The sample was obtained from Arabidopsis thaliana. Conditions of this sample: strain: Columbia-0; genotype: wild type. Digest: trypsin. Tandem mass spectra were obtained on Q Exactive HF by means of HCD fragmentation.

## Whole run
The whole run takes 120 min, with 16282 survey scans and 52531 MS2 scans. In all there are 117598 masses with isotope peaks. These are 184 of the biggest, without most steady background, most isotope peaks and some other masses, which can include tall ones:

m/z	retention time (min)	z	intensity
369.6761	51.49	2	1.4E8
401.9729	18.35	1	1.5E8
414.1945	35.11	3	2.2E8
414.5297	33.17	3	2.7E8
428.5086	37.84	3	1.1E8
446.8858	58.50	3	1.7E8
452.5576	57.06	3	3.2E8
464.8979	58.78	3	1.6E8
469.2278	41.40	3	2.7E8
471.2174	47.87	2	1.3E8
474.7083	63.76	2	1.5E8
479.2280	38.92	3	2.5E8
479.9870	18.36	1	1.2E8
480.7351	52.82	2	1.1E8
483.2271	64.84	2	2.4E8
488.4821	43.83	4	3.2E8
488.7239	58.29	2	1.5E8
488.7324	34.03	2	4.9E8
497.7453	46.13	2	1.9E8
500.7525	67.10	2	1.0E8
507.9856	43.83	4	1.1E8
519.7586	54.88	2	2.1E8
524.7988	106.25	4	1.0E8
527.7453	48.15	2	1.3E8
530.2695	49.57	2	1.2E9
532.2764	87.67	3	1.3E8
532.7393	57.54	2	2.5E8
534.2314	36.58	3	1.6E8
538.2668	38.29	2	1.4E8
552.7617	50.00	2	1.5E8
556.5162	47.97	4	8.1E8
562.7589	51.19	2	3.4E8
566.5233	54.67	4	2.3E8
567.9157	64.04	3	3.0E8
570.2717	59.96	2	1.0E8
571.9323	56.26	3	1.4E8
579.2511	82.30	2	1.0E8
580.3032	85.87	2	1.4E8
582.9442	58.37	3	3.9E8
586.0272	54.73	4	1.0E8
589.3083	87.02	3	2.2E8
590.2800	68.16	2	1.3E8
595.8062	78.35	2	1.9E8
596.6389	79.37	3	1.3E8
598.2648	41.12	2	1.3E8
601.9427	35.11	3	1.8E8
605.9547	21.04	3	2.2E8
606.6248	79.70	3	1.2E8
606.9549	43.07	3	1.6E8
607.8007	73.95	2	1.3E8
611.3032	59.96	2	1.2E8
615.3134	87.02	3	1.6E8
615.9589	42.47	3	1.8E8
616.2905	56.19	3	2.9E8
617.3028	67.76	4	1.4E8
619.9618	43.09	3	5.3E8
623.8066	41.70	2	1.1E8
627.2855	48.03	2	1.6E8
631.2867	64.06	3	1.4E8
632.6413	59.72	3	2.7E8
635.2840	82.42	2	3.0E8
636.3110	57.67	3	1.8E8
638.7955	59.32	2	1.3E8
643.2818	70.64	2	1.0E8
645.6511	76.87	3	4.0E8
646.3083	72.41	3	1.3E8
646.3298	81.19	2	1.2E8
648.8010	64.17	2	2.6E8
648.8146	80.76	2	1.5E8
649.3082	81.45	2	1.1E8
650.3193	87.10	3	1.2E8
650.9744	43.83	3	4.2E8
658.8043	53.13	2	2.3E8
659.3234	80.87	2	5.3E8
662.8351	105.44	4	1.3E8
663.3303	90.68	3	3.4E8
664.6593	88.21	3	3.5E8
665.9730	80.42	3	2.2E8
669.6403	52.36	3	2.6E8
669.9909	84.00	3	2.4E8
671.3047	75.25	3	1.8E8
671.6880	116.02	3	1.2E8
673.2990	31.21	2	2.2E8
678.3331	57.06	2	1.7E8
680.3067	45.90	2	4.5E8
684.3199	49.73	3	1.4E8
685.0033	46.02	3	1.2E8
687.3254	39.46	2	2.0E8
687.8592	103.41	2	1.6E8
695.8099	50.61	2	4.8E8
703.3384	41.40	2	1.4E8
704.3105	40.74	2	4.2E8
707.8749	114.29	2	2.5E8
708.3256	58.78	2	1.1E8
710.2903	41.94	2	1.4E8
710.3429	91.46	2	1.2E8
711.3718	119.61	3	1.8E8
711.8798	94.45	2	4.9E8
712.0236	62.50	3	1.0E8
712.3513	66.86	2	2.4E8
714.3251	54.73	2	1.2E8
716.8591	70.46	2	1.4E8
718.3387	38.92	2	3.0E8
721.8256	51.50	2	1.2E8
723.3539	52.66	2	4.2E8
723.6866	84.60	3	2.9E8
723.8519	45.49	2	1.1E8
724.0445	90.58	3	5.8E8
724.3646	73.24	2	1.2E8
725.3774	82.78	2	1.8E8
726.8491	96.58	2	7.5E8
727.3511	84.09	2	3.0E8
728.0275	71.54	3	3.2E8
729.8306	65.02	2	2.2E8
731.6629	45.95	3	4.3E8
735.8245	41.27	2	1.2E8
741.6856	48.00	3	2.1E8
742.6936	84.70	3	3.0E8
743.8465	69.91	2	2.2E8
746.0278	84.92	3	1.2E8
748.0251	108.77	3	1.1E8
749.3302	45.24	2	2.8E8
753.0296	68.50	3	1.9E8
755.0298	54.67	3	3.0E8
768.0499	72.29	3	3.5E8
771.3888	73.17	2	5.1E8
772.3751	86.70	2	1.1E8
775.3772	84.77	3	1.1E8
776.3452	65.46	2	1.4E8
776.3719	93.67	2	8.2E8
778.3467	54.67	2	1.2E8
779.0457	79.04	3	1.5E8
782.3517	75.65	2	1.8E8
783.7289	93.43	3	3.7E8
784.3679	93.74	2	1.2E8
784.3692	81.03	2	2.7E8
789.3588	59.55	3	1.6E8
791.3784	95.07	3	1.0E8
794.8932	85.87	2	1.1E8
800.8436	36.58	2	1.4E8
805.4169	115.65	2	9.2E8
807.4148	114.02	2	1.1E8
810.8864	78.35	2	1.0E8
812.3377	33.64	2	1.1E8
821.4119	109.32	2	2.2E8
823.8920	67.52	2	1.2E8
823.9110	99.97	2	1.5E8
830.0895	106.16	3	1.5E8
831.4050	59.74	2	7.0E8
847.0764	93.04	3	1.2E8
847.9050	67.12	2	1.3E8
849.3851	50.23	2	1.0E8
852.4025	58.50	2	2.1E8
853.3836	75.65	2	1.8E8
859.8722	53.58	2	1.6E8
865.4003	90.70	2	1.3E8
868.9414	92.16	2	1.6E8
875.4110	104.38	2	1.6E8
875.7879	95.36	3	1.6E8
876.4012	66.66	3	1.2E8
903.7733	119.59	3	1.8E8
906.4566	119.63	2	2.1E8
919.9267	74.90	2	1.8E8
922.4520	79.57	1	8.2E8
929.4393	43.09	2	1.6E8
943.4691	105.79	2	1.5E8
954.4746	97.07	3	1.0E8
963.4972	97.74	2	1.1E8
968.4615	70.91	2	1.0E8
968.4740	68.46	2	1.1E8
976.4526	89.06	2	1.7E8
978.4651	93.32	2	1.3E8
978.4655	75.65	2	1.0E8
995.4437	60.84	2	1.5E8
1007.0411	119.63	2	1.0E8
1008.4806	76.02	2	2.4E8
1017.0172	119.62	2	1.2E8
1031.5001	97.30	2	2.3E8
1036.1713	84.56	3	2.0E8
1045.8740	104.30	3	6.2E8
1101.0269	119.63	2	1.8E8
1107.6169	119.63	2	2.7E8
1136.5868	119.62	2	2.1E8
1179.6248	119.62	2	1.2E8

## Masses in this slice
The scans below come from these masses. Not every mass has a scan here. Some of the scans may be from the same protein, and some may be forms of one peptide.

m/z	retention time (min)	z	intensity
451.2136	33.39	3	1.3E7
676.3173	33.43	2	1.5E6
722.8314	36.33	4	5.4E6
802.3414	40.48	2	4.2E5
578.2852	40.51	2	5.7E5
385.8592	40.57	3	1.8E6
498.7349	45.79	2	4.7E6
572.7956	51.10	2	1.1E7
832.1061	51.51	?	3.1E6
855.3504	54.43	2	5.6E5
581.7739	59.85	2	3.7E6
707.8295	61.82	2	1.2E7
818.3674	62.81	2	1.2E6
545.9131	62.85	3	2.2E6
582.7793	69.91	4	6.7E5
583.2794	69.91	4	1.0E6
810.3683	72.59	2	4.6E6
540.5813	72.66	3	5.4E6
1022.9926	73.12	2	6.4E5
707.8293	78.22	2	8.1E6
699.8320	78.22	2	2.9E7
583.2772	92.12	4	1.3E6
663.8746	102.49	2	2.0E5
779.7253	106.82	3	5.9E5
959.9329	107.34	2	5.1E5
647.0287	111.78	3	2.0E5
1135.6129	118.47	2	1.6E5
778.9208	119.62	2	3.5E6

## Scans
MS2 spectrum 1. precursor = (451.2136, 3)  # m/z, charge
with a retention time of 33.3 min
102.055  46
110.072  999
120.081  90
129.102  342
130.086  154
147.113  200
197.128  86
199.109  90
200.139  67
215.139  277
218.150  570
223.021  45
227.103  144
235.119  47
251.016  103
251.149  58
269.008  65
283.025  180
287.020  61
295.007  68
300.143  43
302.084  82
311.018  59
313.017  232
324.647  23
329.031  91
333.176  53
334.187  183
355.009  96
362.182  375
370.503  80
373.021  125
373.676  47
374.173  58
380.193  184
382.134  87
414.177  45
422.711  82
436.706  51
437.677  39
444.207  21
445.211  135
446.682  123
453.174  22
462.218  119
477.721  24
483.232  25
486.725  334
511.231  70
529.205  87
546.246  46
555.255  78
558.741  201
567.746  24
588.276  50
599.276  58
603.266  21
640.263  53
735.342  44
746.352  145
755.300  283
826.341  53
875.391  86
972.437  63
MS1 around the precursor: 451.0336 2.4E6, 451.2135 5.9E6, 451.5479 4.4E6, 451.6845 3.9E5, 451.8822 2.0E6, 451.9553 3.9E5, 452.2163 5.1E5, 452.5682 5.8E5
Assigned peaks: 147.11: y1 | 218.15: y2 | 333.18: y3 | 462.22: y4 | 599.28: y5 | 300.14: y5++ | 746.35: y6 | 373.68: y6++ | 875.39: y7 | 972.44: y8 | 486.73: y8++ | 555.26: y9++ | 370.50: y9+++ | 380.19: b3 | 567.75: b9++ | 603.27: b10++ | 129.10: y1-H2O | 130.09: y1-NH3 | 200.14: y2-H2O | 444.21: y4-H2O | 477.72: y8-H2O++ | 546.25: y9-H2O++ | 362.18: b3-H2O | 588.28: b5-H2O | 735.34: b6-H2O | 436.71: b7-H2O++ | 558.74: b9-H2O++ | 102.06: a1 | 215.14: a2 | 445.21: parent-H2O+++ | 199.11: internal PE-CO | 227.10: internal PE | 235.12: internal HP | 251.15: internal LH | 374.17: internal PEF | 382.13: internal HED | 414.18: internal EFH | 453.17: internal HEDA | 511.23: internal HPEF | 529.21: internal FHED | 755.30: internal PEFHED | 110.07: imm. H | 120.08: imm. F
Proposed peptide: ELHPEFHEDAK
Chance of being right: 0.99

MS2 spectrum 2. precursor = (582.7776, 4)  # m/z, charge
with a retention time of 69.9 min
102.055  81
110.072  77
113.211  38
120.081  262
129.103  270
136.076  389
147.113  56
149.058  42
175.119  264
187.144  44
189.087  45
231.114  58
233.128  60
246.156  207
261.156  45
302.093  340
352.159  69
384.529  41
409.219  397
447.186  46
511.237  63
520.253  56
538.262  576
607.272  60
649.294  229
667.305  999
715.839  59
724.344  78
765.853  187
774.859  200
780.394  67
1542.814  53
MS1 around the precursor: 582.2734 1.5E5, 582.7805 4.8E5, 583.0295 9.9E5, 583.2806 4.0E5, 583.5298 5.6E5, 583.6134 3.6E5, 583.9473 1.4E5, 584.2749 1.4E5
Assigned peaks: 175.12: y1 | 246.16: y2 | 409.22: y3 | 538.26: y4 | 667.31: y5 | 780.39: y6 | 352.16: b3 | 724.34: b12++ | 774.86: b13++ | 520.25: y4-H2O | 649.29: y5-H2O | 607.27: y10-NH3++ | 765.85: b13-H2O++ | 447.19: internal PYGE | 102.06: imm. E | 110.07: imm. H | 120.08: imm. F | 136.08: imm. Y
Proposed peptide: VDHKFDMKPYGETIEEYAR
Chance of being right: 0.90

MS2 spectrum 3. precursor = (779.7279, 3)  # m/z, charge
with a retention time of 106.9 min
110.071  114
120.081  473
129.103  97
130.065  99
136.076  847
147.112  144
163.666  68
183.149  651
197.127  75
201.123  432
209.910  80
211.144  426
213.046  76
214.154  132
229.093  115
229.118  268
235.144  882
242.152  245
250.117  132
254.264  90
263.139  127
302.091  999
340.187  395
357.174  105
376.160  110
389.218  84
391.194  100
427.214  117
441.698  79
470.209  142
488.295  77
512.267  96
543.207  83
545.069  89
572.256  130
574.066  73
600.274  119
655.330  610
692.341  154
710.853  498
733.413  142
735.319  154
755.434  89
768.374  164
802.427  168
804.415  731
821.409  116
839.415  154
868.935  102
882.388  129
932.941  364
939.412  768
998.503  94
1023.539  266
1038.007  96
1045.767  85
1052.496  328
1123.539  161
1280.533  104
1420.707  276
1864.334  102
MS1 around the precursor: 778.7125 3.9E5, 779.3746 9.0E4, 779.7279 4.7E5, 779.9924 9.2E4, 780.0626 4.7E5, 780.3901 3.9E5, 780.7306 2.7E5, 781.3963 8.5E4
Assigned peaks: 147.11: y1 | 572.26: y4 | 735.32: y5 | 882.39: y6 | 441.70: y6++ | 939.41: y7 | 470.21: y7++ | 1052.50: y8 | 1123.54: y9 | 1420.71: y12 | 710.85: y12++ | 768.37: y13++ | 932.94: y16++ | 1038.01: y18++ | 692.34: y18+++ | 263.14: b2 | 802.43: b7 | 129.10: y1-H2O | 235.14: a2 | 183.15: internal PL-CO | 197.13: internal VP | 201.12: internal SL | 211.14: internal PL | 229.12: internal LD | 340.19: internal PLE | 389.22: internal ALGF | 427.21: internal PLES | 655.33: internal PLESLD | 110.07: imm. H | 120.08: imm. F | 136.08: imm. Y
Proposed peptide: YVPLESLDPSLALGFYC[+57.0215]QHK
Chance of being right: 0.99

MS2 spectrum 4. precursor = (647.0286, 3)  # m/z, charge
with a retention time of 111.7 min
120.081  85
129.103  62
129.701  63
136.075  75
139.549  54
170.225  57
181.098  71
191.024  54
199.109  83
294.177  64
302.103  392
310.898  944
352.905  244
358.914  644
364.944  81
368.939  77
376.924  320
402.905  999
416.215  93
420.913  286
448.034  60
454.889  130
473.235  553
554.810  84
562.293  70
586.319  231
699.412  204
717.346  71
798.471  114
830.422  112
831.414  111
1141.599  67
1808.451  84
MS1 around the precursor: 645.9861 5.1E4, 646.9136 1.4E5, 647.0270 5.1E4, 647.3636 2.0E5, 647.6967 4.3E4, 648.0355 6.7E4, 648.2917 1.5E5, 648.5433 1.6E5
Assigned peaks: 416.22: y4 | 473.24: y5 | 586.32: y6 | 699.41: y7 | 798.47: y8 | 717.35: b6 | 830.42: b7 | 1141.60: b10 | 129.10: y1-H2O | 120.08: imm. F
Proposed peptide: HFMLSTLPTLVILGPDGK
Chance of being right: 0.90

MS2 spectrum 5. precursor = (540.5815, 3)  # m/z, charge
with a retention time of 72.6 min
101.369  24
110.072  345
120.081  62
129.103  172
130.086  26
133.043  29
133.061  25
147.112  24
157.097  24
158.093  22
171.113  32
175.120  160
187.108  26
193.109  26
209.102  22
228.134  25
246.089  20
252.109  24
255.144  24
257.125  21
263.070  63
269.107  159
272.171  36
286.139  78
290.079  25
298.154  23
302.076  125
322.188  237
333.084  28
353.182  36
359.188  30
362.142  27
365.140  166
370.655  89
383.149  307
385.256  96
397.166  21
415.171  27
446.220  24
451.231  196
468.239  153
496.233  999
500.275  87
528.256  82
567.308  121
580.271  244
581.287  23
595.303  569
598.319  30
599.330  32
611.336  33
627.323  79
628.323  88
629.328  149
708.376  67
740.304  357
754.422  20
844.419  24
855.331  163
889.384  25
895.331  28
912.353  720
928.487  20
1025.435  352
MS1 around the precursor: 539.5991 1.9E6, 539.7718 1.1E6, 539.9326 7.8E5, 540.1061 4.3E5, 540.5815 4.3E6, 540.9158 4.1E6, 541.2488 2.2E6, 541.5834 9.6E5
Assigned peaks: 175.12: y1 | 322.19: y2 | 451.23: y3 | 580.27: y4 | 740.30: y5 | 370.66: y5++ | 855.33: y6 | 912.35: y7 | 1025.44: y8 | 269.11: b2 | 383.15: b3 | 496.23: b4 | 595.30: b5 | 298.15: b5++ | 158.09: y1-NH3 | 362.14: y5-NH3++ | 895.33: y7-NH3 | 365.14: b3-H2O | 468.24: a4 | 567.31: a5 | 171.11: internal LG | 228.13: internal NL | 246.09: internal MN | 286.14: internal LGD | 290.08: internal C[+57.0215]E | 333.08: internal GDC[+57.0215] | 110.07: imm. H | 120.08: imm. F | 133.04: imm. C(cam)
Proposed peptide: HMNLVLGDC[+57.0215]EEFR
Chance of being right: 0.99
Likely interfering peptide: HNYLVM[+15.9949]DVEDIPR (3+, m/z 539.60): 252.11: b2 | 272.17: y2 | 385.26: y3 | 415.17: b3 | 528.26: b4 | 627.32: b5 | 629.33: y5 | 889.38: b7

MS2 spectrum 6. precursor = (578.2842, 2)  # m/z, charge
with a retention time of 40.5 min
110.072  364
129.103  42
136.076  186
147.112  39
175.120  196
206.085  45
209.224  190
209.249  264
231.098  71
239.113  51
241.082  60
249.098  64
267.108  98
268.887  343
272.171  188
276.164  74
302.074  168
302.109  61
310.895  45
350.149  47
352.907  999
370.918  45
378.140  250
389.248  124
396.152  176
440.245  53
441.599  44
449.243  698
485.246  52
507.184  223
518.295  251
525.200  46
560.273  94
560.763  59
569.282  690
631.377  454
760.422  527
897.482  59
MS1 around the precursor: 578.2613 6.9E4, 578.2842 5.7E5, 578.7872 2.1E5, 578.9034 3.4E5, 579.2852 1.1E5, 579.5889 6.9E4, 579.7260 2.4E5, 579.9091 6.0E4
Assigned peaks: 175.12: y1 | 276.16: y2 | 389.25: y3 | 518.30: y4 | 631.38: y5 | 760.42: y6 | 897.48: y7 | 449.24: y7++ | 396.15: b3 | 525.20: b4 | 440.25: y7-H2O++ | 241.08: b2-H2O | 378.14: b3-H2O | 507.18: b4-H2O | 231.10: a2 | 569.28: parent-H2O++ | 239.11: internal EH-CO | 249.10: internal EH-H2O | 267.11: internal EH | 110.07: imm. H
Proposed peptide: EEHELELTR
Chance of being right: 0.99

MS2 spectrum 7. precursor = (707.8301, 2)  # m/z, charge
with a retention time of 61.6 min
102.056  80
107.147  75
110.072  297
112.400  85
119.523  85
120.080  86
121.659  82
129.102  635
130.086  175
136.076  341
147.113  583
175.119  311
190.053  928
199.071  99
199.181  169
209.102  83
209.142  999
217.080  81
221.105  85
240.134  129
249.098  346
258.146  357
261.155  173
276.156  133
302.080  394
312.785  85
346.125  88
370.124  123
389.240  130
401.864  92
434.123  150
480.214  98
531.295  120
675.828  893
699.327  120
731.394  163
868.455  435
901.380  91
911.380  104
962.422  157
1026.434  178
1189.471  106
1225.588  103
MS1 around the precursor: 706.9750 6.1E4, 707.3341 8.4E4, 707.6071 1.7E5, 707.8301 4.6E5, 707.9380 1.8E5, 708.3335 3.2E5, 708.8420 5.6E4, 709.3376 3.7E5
Assigned peaks: 147.11: y1 | 276.16: y2 | 389.24: y3 | 731.39: y6 | 868.46: y7 | 190.05: b1 | 434.12: b3 | 129.10: y1-H2O | 130.09: y1-NH3 | 258.15: y2-H2O | 370.12: b3-CH4SO | 962.42: b8-CH4SO | 675.83: parent-CH4SO++ | 102.06: imm. E | 110.07: imm. H
Proposed peptide: [+42.0106]-M[+15.9949]EDIHNLDIEK
Chance of being right: 0.99

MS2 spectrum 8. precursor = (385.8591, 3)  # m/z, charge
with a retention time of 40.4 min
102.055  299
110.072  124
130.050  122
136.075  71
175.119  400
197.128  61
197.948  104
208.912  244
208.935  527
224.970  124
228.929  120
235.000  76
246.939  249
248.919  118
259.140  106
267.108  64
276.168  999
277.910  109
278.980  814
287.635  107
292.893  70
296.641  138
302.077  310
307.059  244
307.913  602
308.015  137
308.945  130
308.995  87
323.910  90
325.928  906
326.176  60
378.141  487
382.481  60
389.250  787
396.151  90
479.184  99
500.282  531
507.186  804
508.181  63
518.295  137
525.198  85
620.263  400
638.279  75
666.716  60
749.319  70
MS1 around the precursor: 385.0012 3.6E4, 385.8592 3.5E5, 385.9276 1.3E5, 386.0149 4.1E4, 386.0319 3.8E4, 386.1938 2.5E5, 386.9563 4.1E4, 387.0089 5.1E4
The same neutral mass as scan 6, at another charge and at about the same time. Shared peaks include scan 6's b3, b4, y1, y2, y3 and y4.
Assigned peaks: 175.12: y1 | 276.17: y2 | 389.25: y3 | 518.30: y4 | 396.15: b3 | 525.20: b4 | 638.28: b5 | 259.14: y2-NH3 | 500.28: y4-H2O | 378.14: b3-H2O | 507.19: b4-H2O | 620.26: b5-H2O | 749.32: b6-H2O | 102.06: a1 | 267.11: internal EH | 110.07: imm. H
Proposed peptide: EEHELELTR
Chance of being right: 0.99

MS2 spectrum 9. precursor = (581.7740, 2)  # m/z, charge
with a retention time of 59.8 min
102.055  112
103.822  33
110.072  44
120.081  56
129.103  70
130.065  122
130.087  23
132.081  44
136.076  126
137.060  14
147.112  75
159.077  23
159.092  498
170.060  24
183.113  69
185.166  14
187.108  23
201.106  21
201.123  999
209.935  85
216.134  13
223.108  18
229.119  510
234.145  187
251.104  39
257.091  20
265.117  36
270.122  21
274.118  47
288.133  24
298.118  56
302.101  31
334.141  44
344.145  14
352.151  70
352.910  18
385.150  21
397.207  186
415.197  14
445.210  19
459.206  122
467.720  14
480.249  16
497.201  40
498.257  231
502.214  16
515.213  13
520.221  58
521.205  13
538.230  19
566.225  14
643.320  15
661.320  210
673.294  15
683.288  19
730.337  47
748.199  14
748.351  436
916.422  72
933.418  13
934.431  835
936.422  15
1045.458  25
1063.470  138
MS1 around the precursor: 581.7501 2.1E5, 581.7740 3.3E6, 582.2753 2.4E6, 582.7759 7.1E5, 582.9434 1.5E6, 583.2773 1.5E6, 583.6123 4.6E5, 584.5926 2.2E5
Assigned peaks: 147.11: y1 | 234.15: y2 | 397.21: y3 | 498.26: y4 | 661.32: y5 | 748.35: y6 | 934.43: y7 | 467.72: y7++ | 1063.47: y8 | 229.12: b2 | 415.20: b3 | 129.10: y1-H2O | 130.09: y1-NH3 | 216.13: y2-H2O | 480.25: y4-H2O | 730.34: y6-H2O | 916.42: y7-H2O | 459.21: y7-NH3++ | 1045.46: y8-H2O | 201.12: a2 | 223.11: internal SY-CO | 251.10: internal SY | 265.12: internal YT | 274.12: internal WS | 334.14: internal SYT-H2O | 352.15: internal SYT | 515.21: internal SYTY | 538.23: internal WSYT | 566.23: internal EWSY | 102.06: imm. E | 136.08: imm. Y | 159.09: imm. W
Proposed peptide: VEWSYTYSK
Chance of being right: 0.99

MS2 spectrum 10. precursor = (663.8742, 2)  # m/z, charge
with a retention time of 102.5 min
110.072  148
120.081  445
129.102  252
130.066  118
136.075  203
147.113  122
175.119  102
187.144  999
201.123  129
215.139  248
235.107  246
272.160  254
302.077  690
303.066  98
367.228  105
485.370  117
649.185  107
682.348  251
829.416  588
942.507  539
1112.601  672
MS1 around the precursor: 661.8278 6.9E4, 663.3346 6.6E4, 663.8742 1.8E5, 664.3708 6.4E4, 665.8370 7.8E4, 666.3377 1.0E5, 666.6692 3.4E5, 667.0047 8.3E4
Assigned peaks: 175.12: y1 | 682.35: y6 | 829.42: y7 | 942.51: y8 | 1112.60: y10 | 215.14: b2 | 272.16: b3 | 367.23: b4-H2O | 187.14: a2 | 235.11: internal FS | 120.08: imm. F | 136.08: imm. Y
Proposed peptide: TIGLLFSVASYR
Chance of being right: 0.99

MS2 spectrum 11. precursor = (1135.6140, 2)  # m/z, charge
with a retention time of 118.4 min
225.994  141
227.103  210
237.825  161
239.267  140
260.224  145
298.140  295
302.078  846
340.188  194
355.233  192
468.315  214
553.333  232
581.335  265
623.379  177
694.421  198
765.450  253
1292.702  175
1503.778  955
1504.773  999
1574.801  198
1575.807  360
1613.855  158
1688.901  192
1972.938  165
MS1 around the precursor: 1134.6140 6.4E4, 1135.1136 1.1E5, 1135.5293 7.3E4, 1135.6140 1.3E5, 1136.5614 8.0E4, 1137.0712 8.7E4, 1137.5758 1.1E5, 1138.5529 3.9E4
Assigned peaks: 1503.78: y13 | 1574.80: y14 | 298.14: b3 | 581.34: b6 | 694.42: b7 | 765.45: b8 | 553.33: a6 | 340.19: internal PEI | 355.23: internal GLLA | 623.38: internal PEIGLL | 1504.77: y13 M+1 | 1575.81: y14 M+1
Proposed peptide: APEIGLLAPDSVLYLDISPER isolated at M+2
Chance of being right: 0.60
Other contenders: anything else - 0.40

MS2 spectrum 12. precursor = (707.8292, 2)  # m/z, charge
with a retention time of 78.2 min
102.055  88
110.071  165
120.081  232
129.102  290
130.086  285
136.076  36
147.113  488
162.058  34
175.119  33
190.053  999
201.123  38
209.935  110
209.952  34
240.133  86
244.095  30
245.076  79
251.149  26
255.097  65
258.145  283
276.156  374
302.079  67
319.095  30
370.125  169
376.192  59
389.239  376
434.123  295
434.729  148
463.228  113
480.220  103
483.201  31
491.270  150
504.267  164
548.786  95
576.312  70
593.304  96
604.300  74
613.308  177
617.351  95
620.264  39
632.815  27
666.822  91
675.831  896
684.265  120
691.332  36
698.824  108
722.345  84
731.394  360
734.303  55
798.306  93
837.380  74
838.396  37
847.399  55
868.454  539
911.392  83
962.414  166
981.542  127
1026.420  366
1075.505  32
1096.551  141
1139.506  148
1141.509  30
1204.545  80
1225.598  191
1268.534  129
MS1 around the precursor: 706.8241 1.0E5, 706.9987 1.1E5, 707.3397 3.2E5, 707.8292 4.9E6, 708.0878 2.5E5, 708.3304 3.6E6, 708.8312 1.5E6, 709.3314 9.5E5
The same precursor as scan 7, but 17 min later. Shared peaks include that scan's b1, b3, y1, y2, y3, y6 and y7.
Assigned peaks: 147.11: y1 | 276.16: y2 | 389.24: y3 | 504.27: y4 | 617.35: y5 | 731.39: y6 | 868.45: y7 | 434.73: y7++ | 981.54: y8 | 491.27: y8++ | 548.79: y9++ | 1225.60: y10 | 613.31: y10++ | 190.05: b1 | 319.10: b2 | 434.12: b3 | 684.27: b5 | 798.31: b6 | 911.39: b7 | 1026.42: b8 | 1139.51: b9 | 129.10: y1-H2O | 130.09: y1-NH3 | 258.15: y2-H2O | 604.30: y10-H2O++ | 255.10: b2-CH4SO | 370.13: b3-CH4SO | 620.26: b5-CH4SO | 847.40: b7-CH4SO | 1075.51: b9-CH4SO | 1204.55: b10-CH4SO | 162.06: a1 | 675.83: parent-CH4SO++ | 698.82: parent-H2O++ | 245.08: internal ED | 251.15: internal IH | 480.22: internal DIHN | 102.06: imm. E | 110.07: imm. H
Proposed peptide: [+42.0106]-M[+15.9949]EDIHNLDIEK
Chance of being right: 0.99

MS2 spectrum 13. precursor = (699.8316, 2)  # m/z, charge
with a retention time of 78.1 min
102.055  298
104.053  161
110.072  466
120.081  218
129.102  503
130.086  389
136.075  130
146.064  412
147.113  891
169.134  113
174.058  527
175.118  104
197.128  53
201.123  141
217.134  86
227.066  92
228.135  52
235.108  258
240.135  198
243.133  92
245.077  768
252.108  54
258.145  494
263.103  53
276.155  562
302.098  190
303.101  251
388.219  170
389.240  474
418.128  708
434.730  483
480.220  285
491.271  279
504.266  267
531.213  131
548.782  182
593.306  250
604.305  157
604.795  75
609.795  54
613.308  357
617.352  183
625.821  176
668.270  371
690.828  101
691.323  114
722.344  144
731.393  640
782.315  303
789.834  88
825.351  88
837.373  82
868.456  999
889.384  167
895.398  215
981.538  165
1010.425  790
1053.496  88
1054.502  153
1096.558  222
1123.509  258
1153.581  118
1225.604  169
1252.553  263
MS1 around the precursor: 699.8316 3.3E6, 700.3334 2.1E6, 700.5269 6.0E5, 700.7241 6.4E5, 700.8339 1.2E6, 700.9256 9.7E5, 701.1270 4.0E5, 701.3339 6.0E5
Relative to scan 12, the neutral mass is about 16.00 Da lighter. The peaks in common include that scan's y6, y7, y7++, y8, y8++, y9++, y10 and y10++. Moved by the same mass: scan 12's b1 to 174.06, b2 to 303.10, b3 to 418.13, b5 to 668.27, b6 to 782.32.
Assigned peaks: 147.11: y1 | 276.16: y2 | 389.24: y3 | 504.27: y4 | 617.35: y5 | 731.39: y6 | 868.46: y7 | 434.73: y7++ | 981.54: y8 | 491.27: y8++ | 1096.56: y9 | 548.78: y9++ | 1225.60: y10 | 613.31: y10++ | 174.06: b1 | 303.10: b2 | 418.13: b3 | 531.21: b4 | 668.27: b5 | 782.32: b6 | 895.40: b7 | 1010.43: b8 | 1123.51: b9 | 1252.55: b10 | 129.10: y1-H2O | 130.09: y1-NH3 | 258.15: y2-H2O | 604.31: y10-H2O++ | 604.80: y10-NH3++ | 146.06: a1 | 690.83: parent-H2O++ | 691.32: parent-NH3++ | 227.07: internal ED-H2O | 228.14: internal NL | 243.13: internal IE | 245.08: internal ED | 252.11: internal HN | 480.22: internal DIHN | 102.06: imm. E | 104.05: imm. M | 110.07: imm. H
Proposed peptide: [+42.0106]-MEDIHNLDIEK
Chance of being right: 0.99

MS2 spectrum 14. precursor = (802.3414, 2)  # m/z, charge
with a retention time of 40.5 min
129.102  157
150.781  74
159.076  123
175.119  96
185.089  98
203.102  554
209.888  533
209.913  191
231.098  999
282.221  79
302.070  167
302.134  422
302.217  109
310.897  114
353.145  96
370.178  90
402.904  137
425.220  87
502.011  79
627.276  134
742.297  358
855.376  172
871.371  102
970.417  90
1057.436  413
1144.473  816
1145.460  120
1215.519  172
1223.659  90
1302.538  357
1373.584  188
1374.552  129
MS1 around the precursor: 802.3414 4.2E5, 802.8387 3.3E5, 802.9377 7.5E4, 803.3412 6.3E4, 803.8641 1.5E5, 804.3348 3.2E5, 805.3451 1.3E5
Assigned peaks: 175.12: y1 | 425.22: y3 | 627.28: y5 | 742.30: y6 | 855.38: y7 | 970.42: y8 | 1057.44: y9 | 1144.47: y10 | 1215.52: y11 | 1302.54: y12 | 1373.58: y13 | 231.10: b2 | 302.13: b3 | 203.10: a2 | 159.08: internal AS
Proposed peptide: TEASASSDIDSDSYR
Chance of being right: 0.99

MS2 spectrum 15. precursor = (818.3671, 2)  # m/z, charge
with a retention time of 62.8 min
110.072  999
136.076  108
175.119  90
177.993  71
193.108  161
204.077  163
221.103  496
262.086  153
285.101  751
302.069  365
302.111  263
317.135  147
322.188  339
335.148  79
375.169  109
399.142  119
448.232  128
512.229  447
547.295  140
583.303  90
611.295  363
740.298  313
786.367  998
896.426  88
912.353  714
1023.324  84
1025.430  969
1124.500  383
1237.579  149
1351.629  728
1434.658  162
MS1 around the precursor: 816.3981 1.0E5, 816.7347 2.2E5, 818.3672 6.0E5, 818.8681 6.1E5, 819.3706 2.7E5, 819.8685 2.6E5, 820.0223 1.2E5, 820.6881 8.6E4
Against scan 5, the neutral mass is about 16.00 Da heavier. Shared peaks include scan 5's y1, y2, y5, y7 and y8. Moved by the same mass: that scan's b2 to 285.10, b3 to 399.14, b4 to 512.23, b5 to 611.30.
Assigned peaks: 175.12: y1 | 322.19: y2 | 740.30: y5 | 912.35: y7 | 1025.43: y8 | 1124.50: y9 | 1237.58: y10 | 1351.63: y11 | 285.10: b2 | 399.14: b3 | 512.23: b4 | 611.30: b5 | 896.43: b8 | 1434.66: y12-CH4SO | 221.10: b2-CH4SO | 335.15: b3-CH4SO | 448.23: b4-CH4SO | 547.30: b5-CH4SO | 583.30: a5 | 786.37: parent-CH4SO++ | 262.09: internal M[+15.9949]N | 375.17: internal M[+15.9949]NL | 110.07: imm. H
Proposed peptide: HM[+15.9949]NLVLGDC[+57.0215]EEFR
Chance of being right: 0.99

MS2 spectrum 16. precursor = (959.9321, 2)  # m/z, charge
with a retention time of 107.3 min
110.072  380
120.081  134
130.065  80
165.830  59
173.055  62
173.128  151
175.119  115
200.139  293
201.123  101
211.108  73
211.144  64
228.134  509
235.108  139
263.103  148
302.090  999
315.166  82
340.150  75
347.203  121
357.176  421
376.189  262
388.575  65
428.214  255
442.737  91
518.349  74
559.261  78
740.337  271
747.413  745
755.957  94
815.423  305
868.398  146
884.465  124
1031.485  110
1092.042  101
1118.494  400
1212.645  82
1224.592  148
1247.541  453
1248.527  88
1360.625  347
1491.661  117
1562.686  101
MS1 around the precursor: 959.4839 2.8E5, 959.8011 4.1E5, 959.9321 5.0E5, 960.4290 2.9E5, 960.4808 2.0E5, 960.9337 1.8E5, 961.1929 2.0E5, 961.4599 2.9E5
Assigned peaks: 175.12: y1 | 347.20: y3 | 740.34: y6 | 868.40: y7 | 1118.49: y9 | 1247.54: y10 | 1360.63: y11 | 1491.66: y12 | 1562.69: y13 | 228.13: b2 | 357.18: b3 | 428.21: b4 | 559.26: b5 | 211.11: b2-NH3 | 340.15: b3-NH3 | 200.14: a2 | 120.08: imm. F
Proposed peptide: NLEAMLESYQFMDTAR
Chance of being right: 0.90

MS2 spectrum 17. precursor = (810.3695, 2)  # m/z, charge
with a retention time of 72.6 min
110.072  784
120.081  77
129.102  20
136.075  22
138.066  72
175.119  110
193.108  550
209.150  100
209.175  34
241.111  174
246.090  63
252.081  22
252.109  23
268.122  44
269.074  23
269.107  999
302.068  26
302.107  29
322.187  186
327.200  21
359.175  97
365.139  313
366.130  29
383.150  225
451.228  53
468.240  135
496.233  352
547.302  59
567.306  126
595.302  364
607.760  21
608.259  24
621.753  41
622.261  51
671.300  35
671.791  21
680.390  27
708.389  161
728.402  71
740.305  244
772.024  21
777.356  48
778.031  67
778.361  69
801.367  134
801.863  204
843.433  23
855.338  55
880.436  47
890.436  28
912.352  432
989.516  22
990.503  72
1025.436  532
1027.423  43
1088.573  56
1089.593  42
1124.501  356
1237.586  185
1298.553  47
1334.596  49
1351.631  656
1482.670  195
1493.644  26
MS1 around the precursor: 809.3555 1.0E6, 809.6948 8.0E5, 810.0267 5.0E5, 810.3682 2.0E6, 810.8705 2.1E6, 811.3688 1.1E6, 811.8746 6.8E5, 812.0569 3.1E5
Same neutral mass as scan 5, in a different charge state and at about the same time. Recurring here: that scan's b5, y1, y2, y3, y5, y6, y7 and y8.
Assigned peaks: 175.12: y1 | 322.19: y2 | 451.23: y3 | 740.31: y5 | 855.34: y6 | 912.35: y7 | 1025.44: y8 | 1124.50: y9 | 1237.59: y10 | 1351.63: y11 | 1482.67: y12 | 269.11: b2 | 383.15: b3 | 496.23: b4 | 595.30: b5 | 708.39: b6 | 880.44: b8 | 1298.55: b11 | 1334.60: y11-NH3 | 365.14: b3-H2O | 241.11: a2 | 468.24: a4 | 567.31: a5 | 680.39: a6 | 801.37: parent-H2O++ | 801.86: parent-NH3++ | 246.09: internal MN | 327.20: internal NLV | 359.18: internal MNL | 110.07: imm. H | 120.08: imm. F
Proposed peptide: HMNLVLGDC[+57.0215]EEFR
Chance of being right: 0.99

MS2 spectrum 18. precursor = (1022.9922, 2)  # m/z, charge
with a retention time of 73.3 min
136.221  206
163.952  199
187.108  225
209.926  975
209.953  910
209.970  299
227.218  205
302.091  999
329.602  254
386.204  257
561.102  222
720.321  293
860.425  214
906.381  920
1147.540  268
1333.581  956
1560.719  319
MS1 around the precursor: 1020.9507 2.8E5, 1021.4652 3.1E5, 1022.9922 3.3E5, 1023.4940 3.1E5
Assigned peaks: 720.32: y6 | 906.38: y8 | 1147.54: y10 | 1333.58: y12 | 1560.72: y14 | 187.11: b2 | 386.20: b4
Proposed peptide: SVAQVNIADQIGESDDVER
Chance of being right: 0.90

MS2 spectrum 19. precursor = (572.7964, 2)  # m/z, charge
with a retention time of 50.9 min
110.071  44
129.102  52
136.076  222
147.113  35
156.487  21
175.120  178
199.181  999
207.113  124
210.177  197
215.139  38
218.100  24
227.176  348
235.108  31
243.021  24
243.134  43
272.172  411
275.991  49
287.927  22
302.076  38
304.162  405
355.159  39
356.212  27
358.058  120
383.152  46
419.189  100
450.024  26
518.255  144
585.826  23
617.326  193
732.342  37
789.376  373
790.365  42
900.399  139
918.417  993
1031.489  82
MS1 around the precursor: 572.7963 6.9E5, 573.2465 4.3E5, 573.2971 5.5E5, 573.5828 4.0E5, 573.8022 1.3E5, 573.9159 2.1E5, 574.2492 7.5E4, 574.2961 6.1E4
Assigned peaks: 175.12: y1 | 304.16: y2 | 419.19: y3 | 518.26: y4 | 617.33: y5 | 732.34: y6 | 789.38: y7 | 918.42: y8 | 1031.49: y9 | 227.18: b2 | 356.21: b3 | 900.40: y8-H2O | 199.18: a2 | 215.14: internal IE-CO | 243.13: internal IE
Proposed peptide: LIEGDVVDER
Chance of being right: 0.99

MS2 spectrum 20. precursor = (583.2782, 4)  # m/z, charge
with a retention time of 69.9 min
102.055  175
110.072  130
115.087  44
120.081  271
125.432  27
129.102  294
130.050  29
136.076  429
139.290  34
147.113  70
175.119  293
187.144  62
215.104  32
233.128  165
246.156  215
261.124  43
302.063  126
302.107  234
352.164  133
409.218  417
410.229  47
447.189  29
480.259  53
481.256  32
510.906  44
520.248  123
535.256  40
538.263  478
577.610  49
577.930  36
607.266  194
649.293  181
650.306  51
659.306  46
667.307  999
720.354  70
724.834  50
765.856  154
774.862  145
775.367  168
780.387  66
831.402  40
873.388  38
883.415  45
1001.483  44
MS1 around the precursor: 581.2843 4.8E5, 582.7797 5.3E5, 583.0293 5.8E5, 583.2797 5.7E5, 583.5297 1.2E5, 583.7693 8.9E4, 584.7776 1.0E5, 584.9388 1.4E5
Assigned peaks: 175.12: y1 | 246.16: y2 | 409.22: y3 | 538.26: y4 | 667.31: y5 | 780.39: y6 | 215.10: b2 | 352.16: b3 | 480.26: b4 | 873.39: b7 | 1001.48: b8 | 774.86: b13++ | 831.40: b14++ | 520.25: y4-H2O | 261.12: y4-NH3++ | 649.29: y5-H2O | 607.27: y10-NH3++ | 765.86: b13-H2O++ | 447.19: internal PYGE | 102.06: imm. E | 110.07: imm. H | 120.08: imm. F | 136.08: imm. Y | 775.37: b13++ M+1
Proposed peptide: VDHKFDMKPYGETIEEYAR isolated at M+2
Chance of being right: 0.99

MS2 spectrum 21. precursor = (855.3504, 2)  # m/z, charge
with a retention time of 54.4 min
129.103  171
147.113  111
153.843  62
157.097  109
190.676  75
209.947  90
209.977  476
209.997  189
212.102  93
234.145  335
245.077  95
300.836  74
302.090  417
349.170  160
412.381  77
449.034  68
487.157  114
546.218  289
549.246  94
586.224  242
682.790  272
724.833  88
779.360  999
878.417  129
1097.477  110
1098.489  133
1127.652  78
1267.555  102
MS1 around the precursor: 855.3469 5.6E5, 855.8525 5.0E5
Assigned peaks: 147.11: y1 | 234.15: y2 | 349.17: y3 | 779.36: y7 | 878.42: y8 | 682.79: y12++ | 245.08: b2 | 129.10: y1-H2O | 212.10: internal PN | 487.16: internal PNC[+57.0215]D | 546.22: internal PGFEN[+0.9840] | 586.22: internal PNC[+57.0215]DV
Proposed peptide: EDTPNC[+57.0215]DVPGFEN[+0.9840]SK
Chance of being right: 0.99

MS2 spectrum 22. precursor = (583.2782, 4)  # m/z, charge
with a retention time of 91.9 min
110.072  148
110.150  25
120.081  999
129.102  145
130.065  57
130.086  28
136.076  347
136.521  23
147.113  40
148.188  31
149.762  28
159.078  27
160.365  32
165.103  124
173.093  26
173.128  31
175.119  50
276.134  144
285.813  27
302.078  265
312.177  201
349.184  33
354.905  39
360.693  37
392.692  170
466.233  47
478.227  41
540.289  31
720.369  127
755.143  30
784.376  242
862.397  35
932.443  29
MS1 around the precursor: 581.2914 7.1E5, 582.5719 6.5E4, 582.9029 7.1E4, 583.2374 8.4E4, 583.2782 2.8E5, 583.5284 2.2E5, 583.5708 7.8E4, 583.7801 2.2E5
Assigned peaks: 175.12: y1 | 312.18: y2 | 540.29: y4 | 784.38: y6 | 392.69: y6++ | 276.13: b2 | 360.69: y6-CH4SO++ | 110.07: imm. H | 120.08: imm. F | 136.08: imm. Y
Proposed peptide: FQVNEKEFDVYFPM[+15.9949]LDHR
Chance of being right: 0.90

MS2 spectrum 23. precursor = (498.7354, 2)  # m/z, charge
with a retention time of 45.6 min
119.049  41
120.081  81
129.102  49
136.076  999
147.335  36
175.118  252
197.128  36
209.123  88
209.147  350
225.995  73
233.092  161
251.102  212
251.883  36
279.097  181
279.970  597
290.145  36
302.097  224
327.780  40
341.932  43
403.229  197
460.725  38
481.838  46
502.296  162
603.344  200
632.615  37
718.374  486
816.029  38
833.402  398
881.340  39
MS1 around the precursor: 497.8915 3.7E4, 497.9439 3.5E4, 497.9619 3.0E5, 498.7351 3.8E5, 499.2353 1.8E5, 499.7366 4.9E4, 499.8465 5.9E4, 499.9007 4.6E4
Assigned peaks: 175.12: y1 | 290.15: y2 | 403.23: y3 | 502.30: y4 | 603.34: y5 | 718.37: y6 | 833.40: y7 | 279.10: b2 | 251.10: a2 | 136.08: imm. Y
Proposed peptide: YDDTVLDR
Chance of being right: 0.99

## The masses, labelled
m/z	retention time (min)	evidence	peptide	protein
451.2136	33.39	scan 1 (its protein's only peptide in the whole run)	ELHPEFHEDAK	RPL31 (rests on one peptide)
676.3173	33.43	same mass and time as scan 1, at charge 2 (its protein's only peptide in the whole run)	ELHPEFHEDAK	RPL31 (rests on one peptide)
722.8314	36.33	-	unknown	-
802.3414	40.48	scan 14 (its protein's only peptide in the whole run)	TEASASSDIDSDSYR	RST1 (rests on one peptide)
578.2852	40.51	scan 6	EEHELELTR	At1g60420
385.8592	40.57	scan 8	EEHELELTR	At1g60420
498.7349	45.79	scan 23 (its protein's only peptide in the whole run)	YDDTVLDR	At3g24040 (Q6NKY9) (rests on one peptide)
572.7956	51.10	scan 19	LIEGDVVDER	Galactose oxidase/kelch repeat superfamily protein (A0A178VRJ0)
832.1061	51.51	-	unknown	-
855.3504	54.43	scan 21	EDTPNC[+57.0215]DVPGFEN[+0.9840]SK	protein-synthesizing GTPase (A0A384KBB6)
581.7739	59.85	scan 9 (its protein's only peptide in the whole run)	VEWSYTYSK	NPY5 (rests on one peptide)
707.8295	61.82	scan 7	[+42.0106]-M[+15.9949]EDIHNLDIEK	At1g75700 (Q9LQZ4)
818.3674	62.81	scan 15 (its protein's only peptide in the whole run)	HM[+15.9949]NLVLGDC[+57.0215]EEFR	Small nuclear ribonucleoprotein-associated protein (A0A384KCA8) (rests on one peptide)
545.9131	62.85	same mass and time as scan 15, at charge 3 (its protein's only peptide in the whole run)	HM[+15.9949]NLVLGDC[+57.0215]EEFR	Small nuclear ribonucleoprotein-associated protein (A0A384KCA8) (rests on one peptide)
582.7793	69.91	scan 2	VDHKFDMKPYGETIEEYAR	At1g75700 (Q9LQZ4)
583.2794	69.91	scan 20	VDHKFDMKPYGETIEEYAR isolated at M+2	At1g75700 (Q9LQZ4)
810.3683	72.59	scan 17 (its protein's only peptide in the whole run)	HMNLVLGDC[+57.0215]EEFR	Small nuclear ribonucleoprotein-associated protein (A0A384KCA8) (rests on one peptide)
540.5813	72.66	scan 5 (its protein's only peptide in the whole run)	HMNLVLGDC[+57.0215]EEFR	Small nuclear ribonucleoprotein-associated protein (A0A384KCA8) (rests on one peptide)
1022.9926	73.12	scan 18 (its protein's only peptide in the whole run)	SVAQVNIADQIGESDDVER	F21D18.10 (Q9LNH0) (rests on one peptide)
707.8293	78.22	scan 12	[+42.0106]-M[+15.9949]EDIHNLDIEK	At1g75700 (Q9LQZ4)
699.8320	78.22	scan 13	[+42.0106]-MEDIHNLDIEK	At1g75700 (Q9LQZ4)
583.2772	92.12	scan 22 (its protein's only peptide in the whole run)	FQVNEKEFDVYFPM[+15.9949]LDHR	RPS9M (rests on one peptide)
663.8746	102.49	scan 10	TIGLLFSVASYR	At1g60420
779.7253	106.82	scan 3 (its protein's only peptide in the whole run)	YVPLESLDPSLALGFYC[+57.0215]QHK	ATG4B (rests on one peptide)
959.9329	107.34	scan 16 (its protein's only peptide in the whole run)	NLEAMLESYQFMDTAR	SMG7L (rests on one peptide)
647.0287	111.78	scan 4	HFMLSTLPTLVILGPDGK	At1g60420
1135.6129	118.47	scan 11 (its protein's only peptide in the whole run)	APEIGLLAPDSVLYLDISPER isolated at M+2 (uncertain)	Thymidylate kinase (A0A7G2FHH3), if the peptide is right (rests on one peptide)
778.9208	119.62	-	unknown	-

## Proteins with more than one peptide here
- Scans 2, 7, 12, 13 and 20: 2 peptides of At1g75700 (At1g75510, Q9LQZ4). These scans cover residues 1-11 and 111-129 of its 261 residues.
- Scans 4, 6, 8 and 10: 3 peptides of Probable nucleoredoxin 1 (At1g60420, O80763). These scans cover residues 205-216, 278-295 and 504-512 of its 578 residues.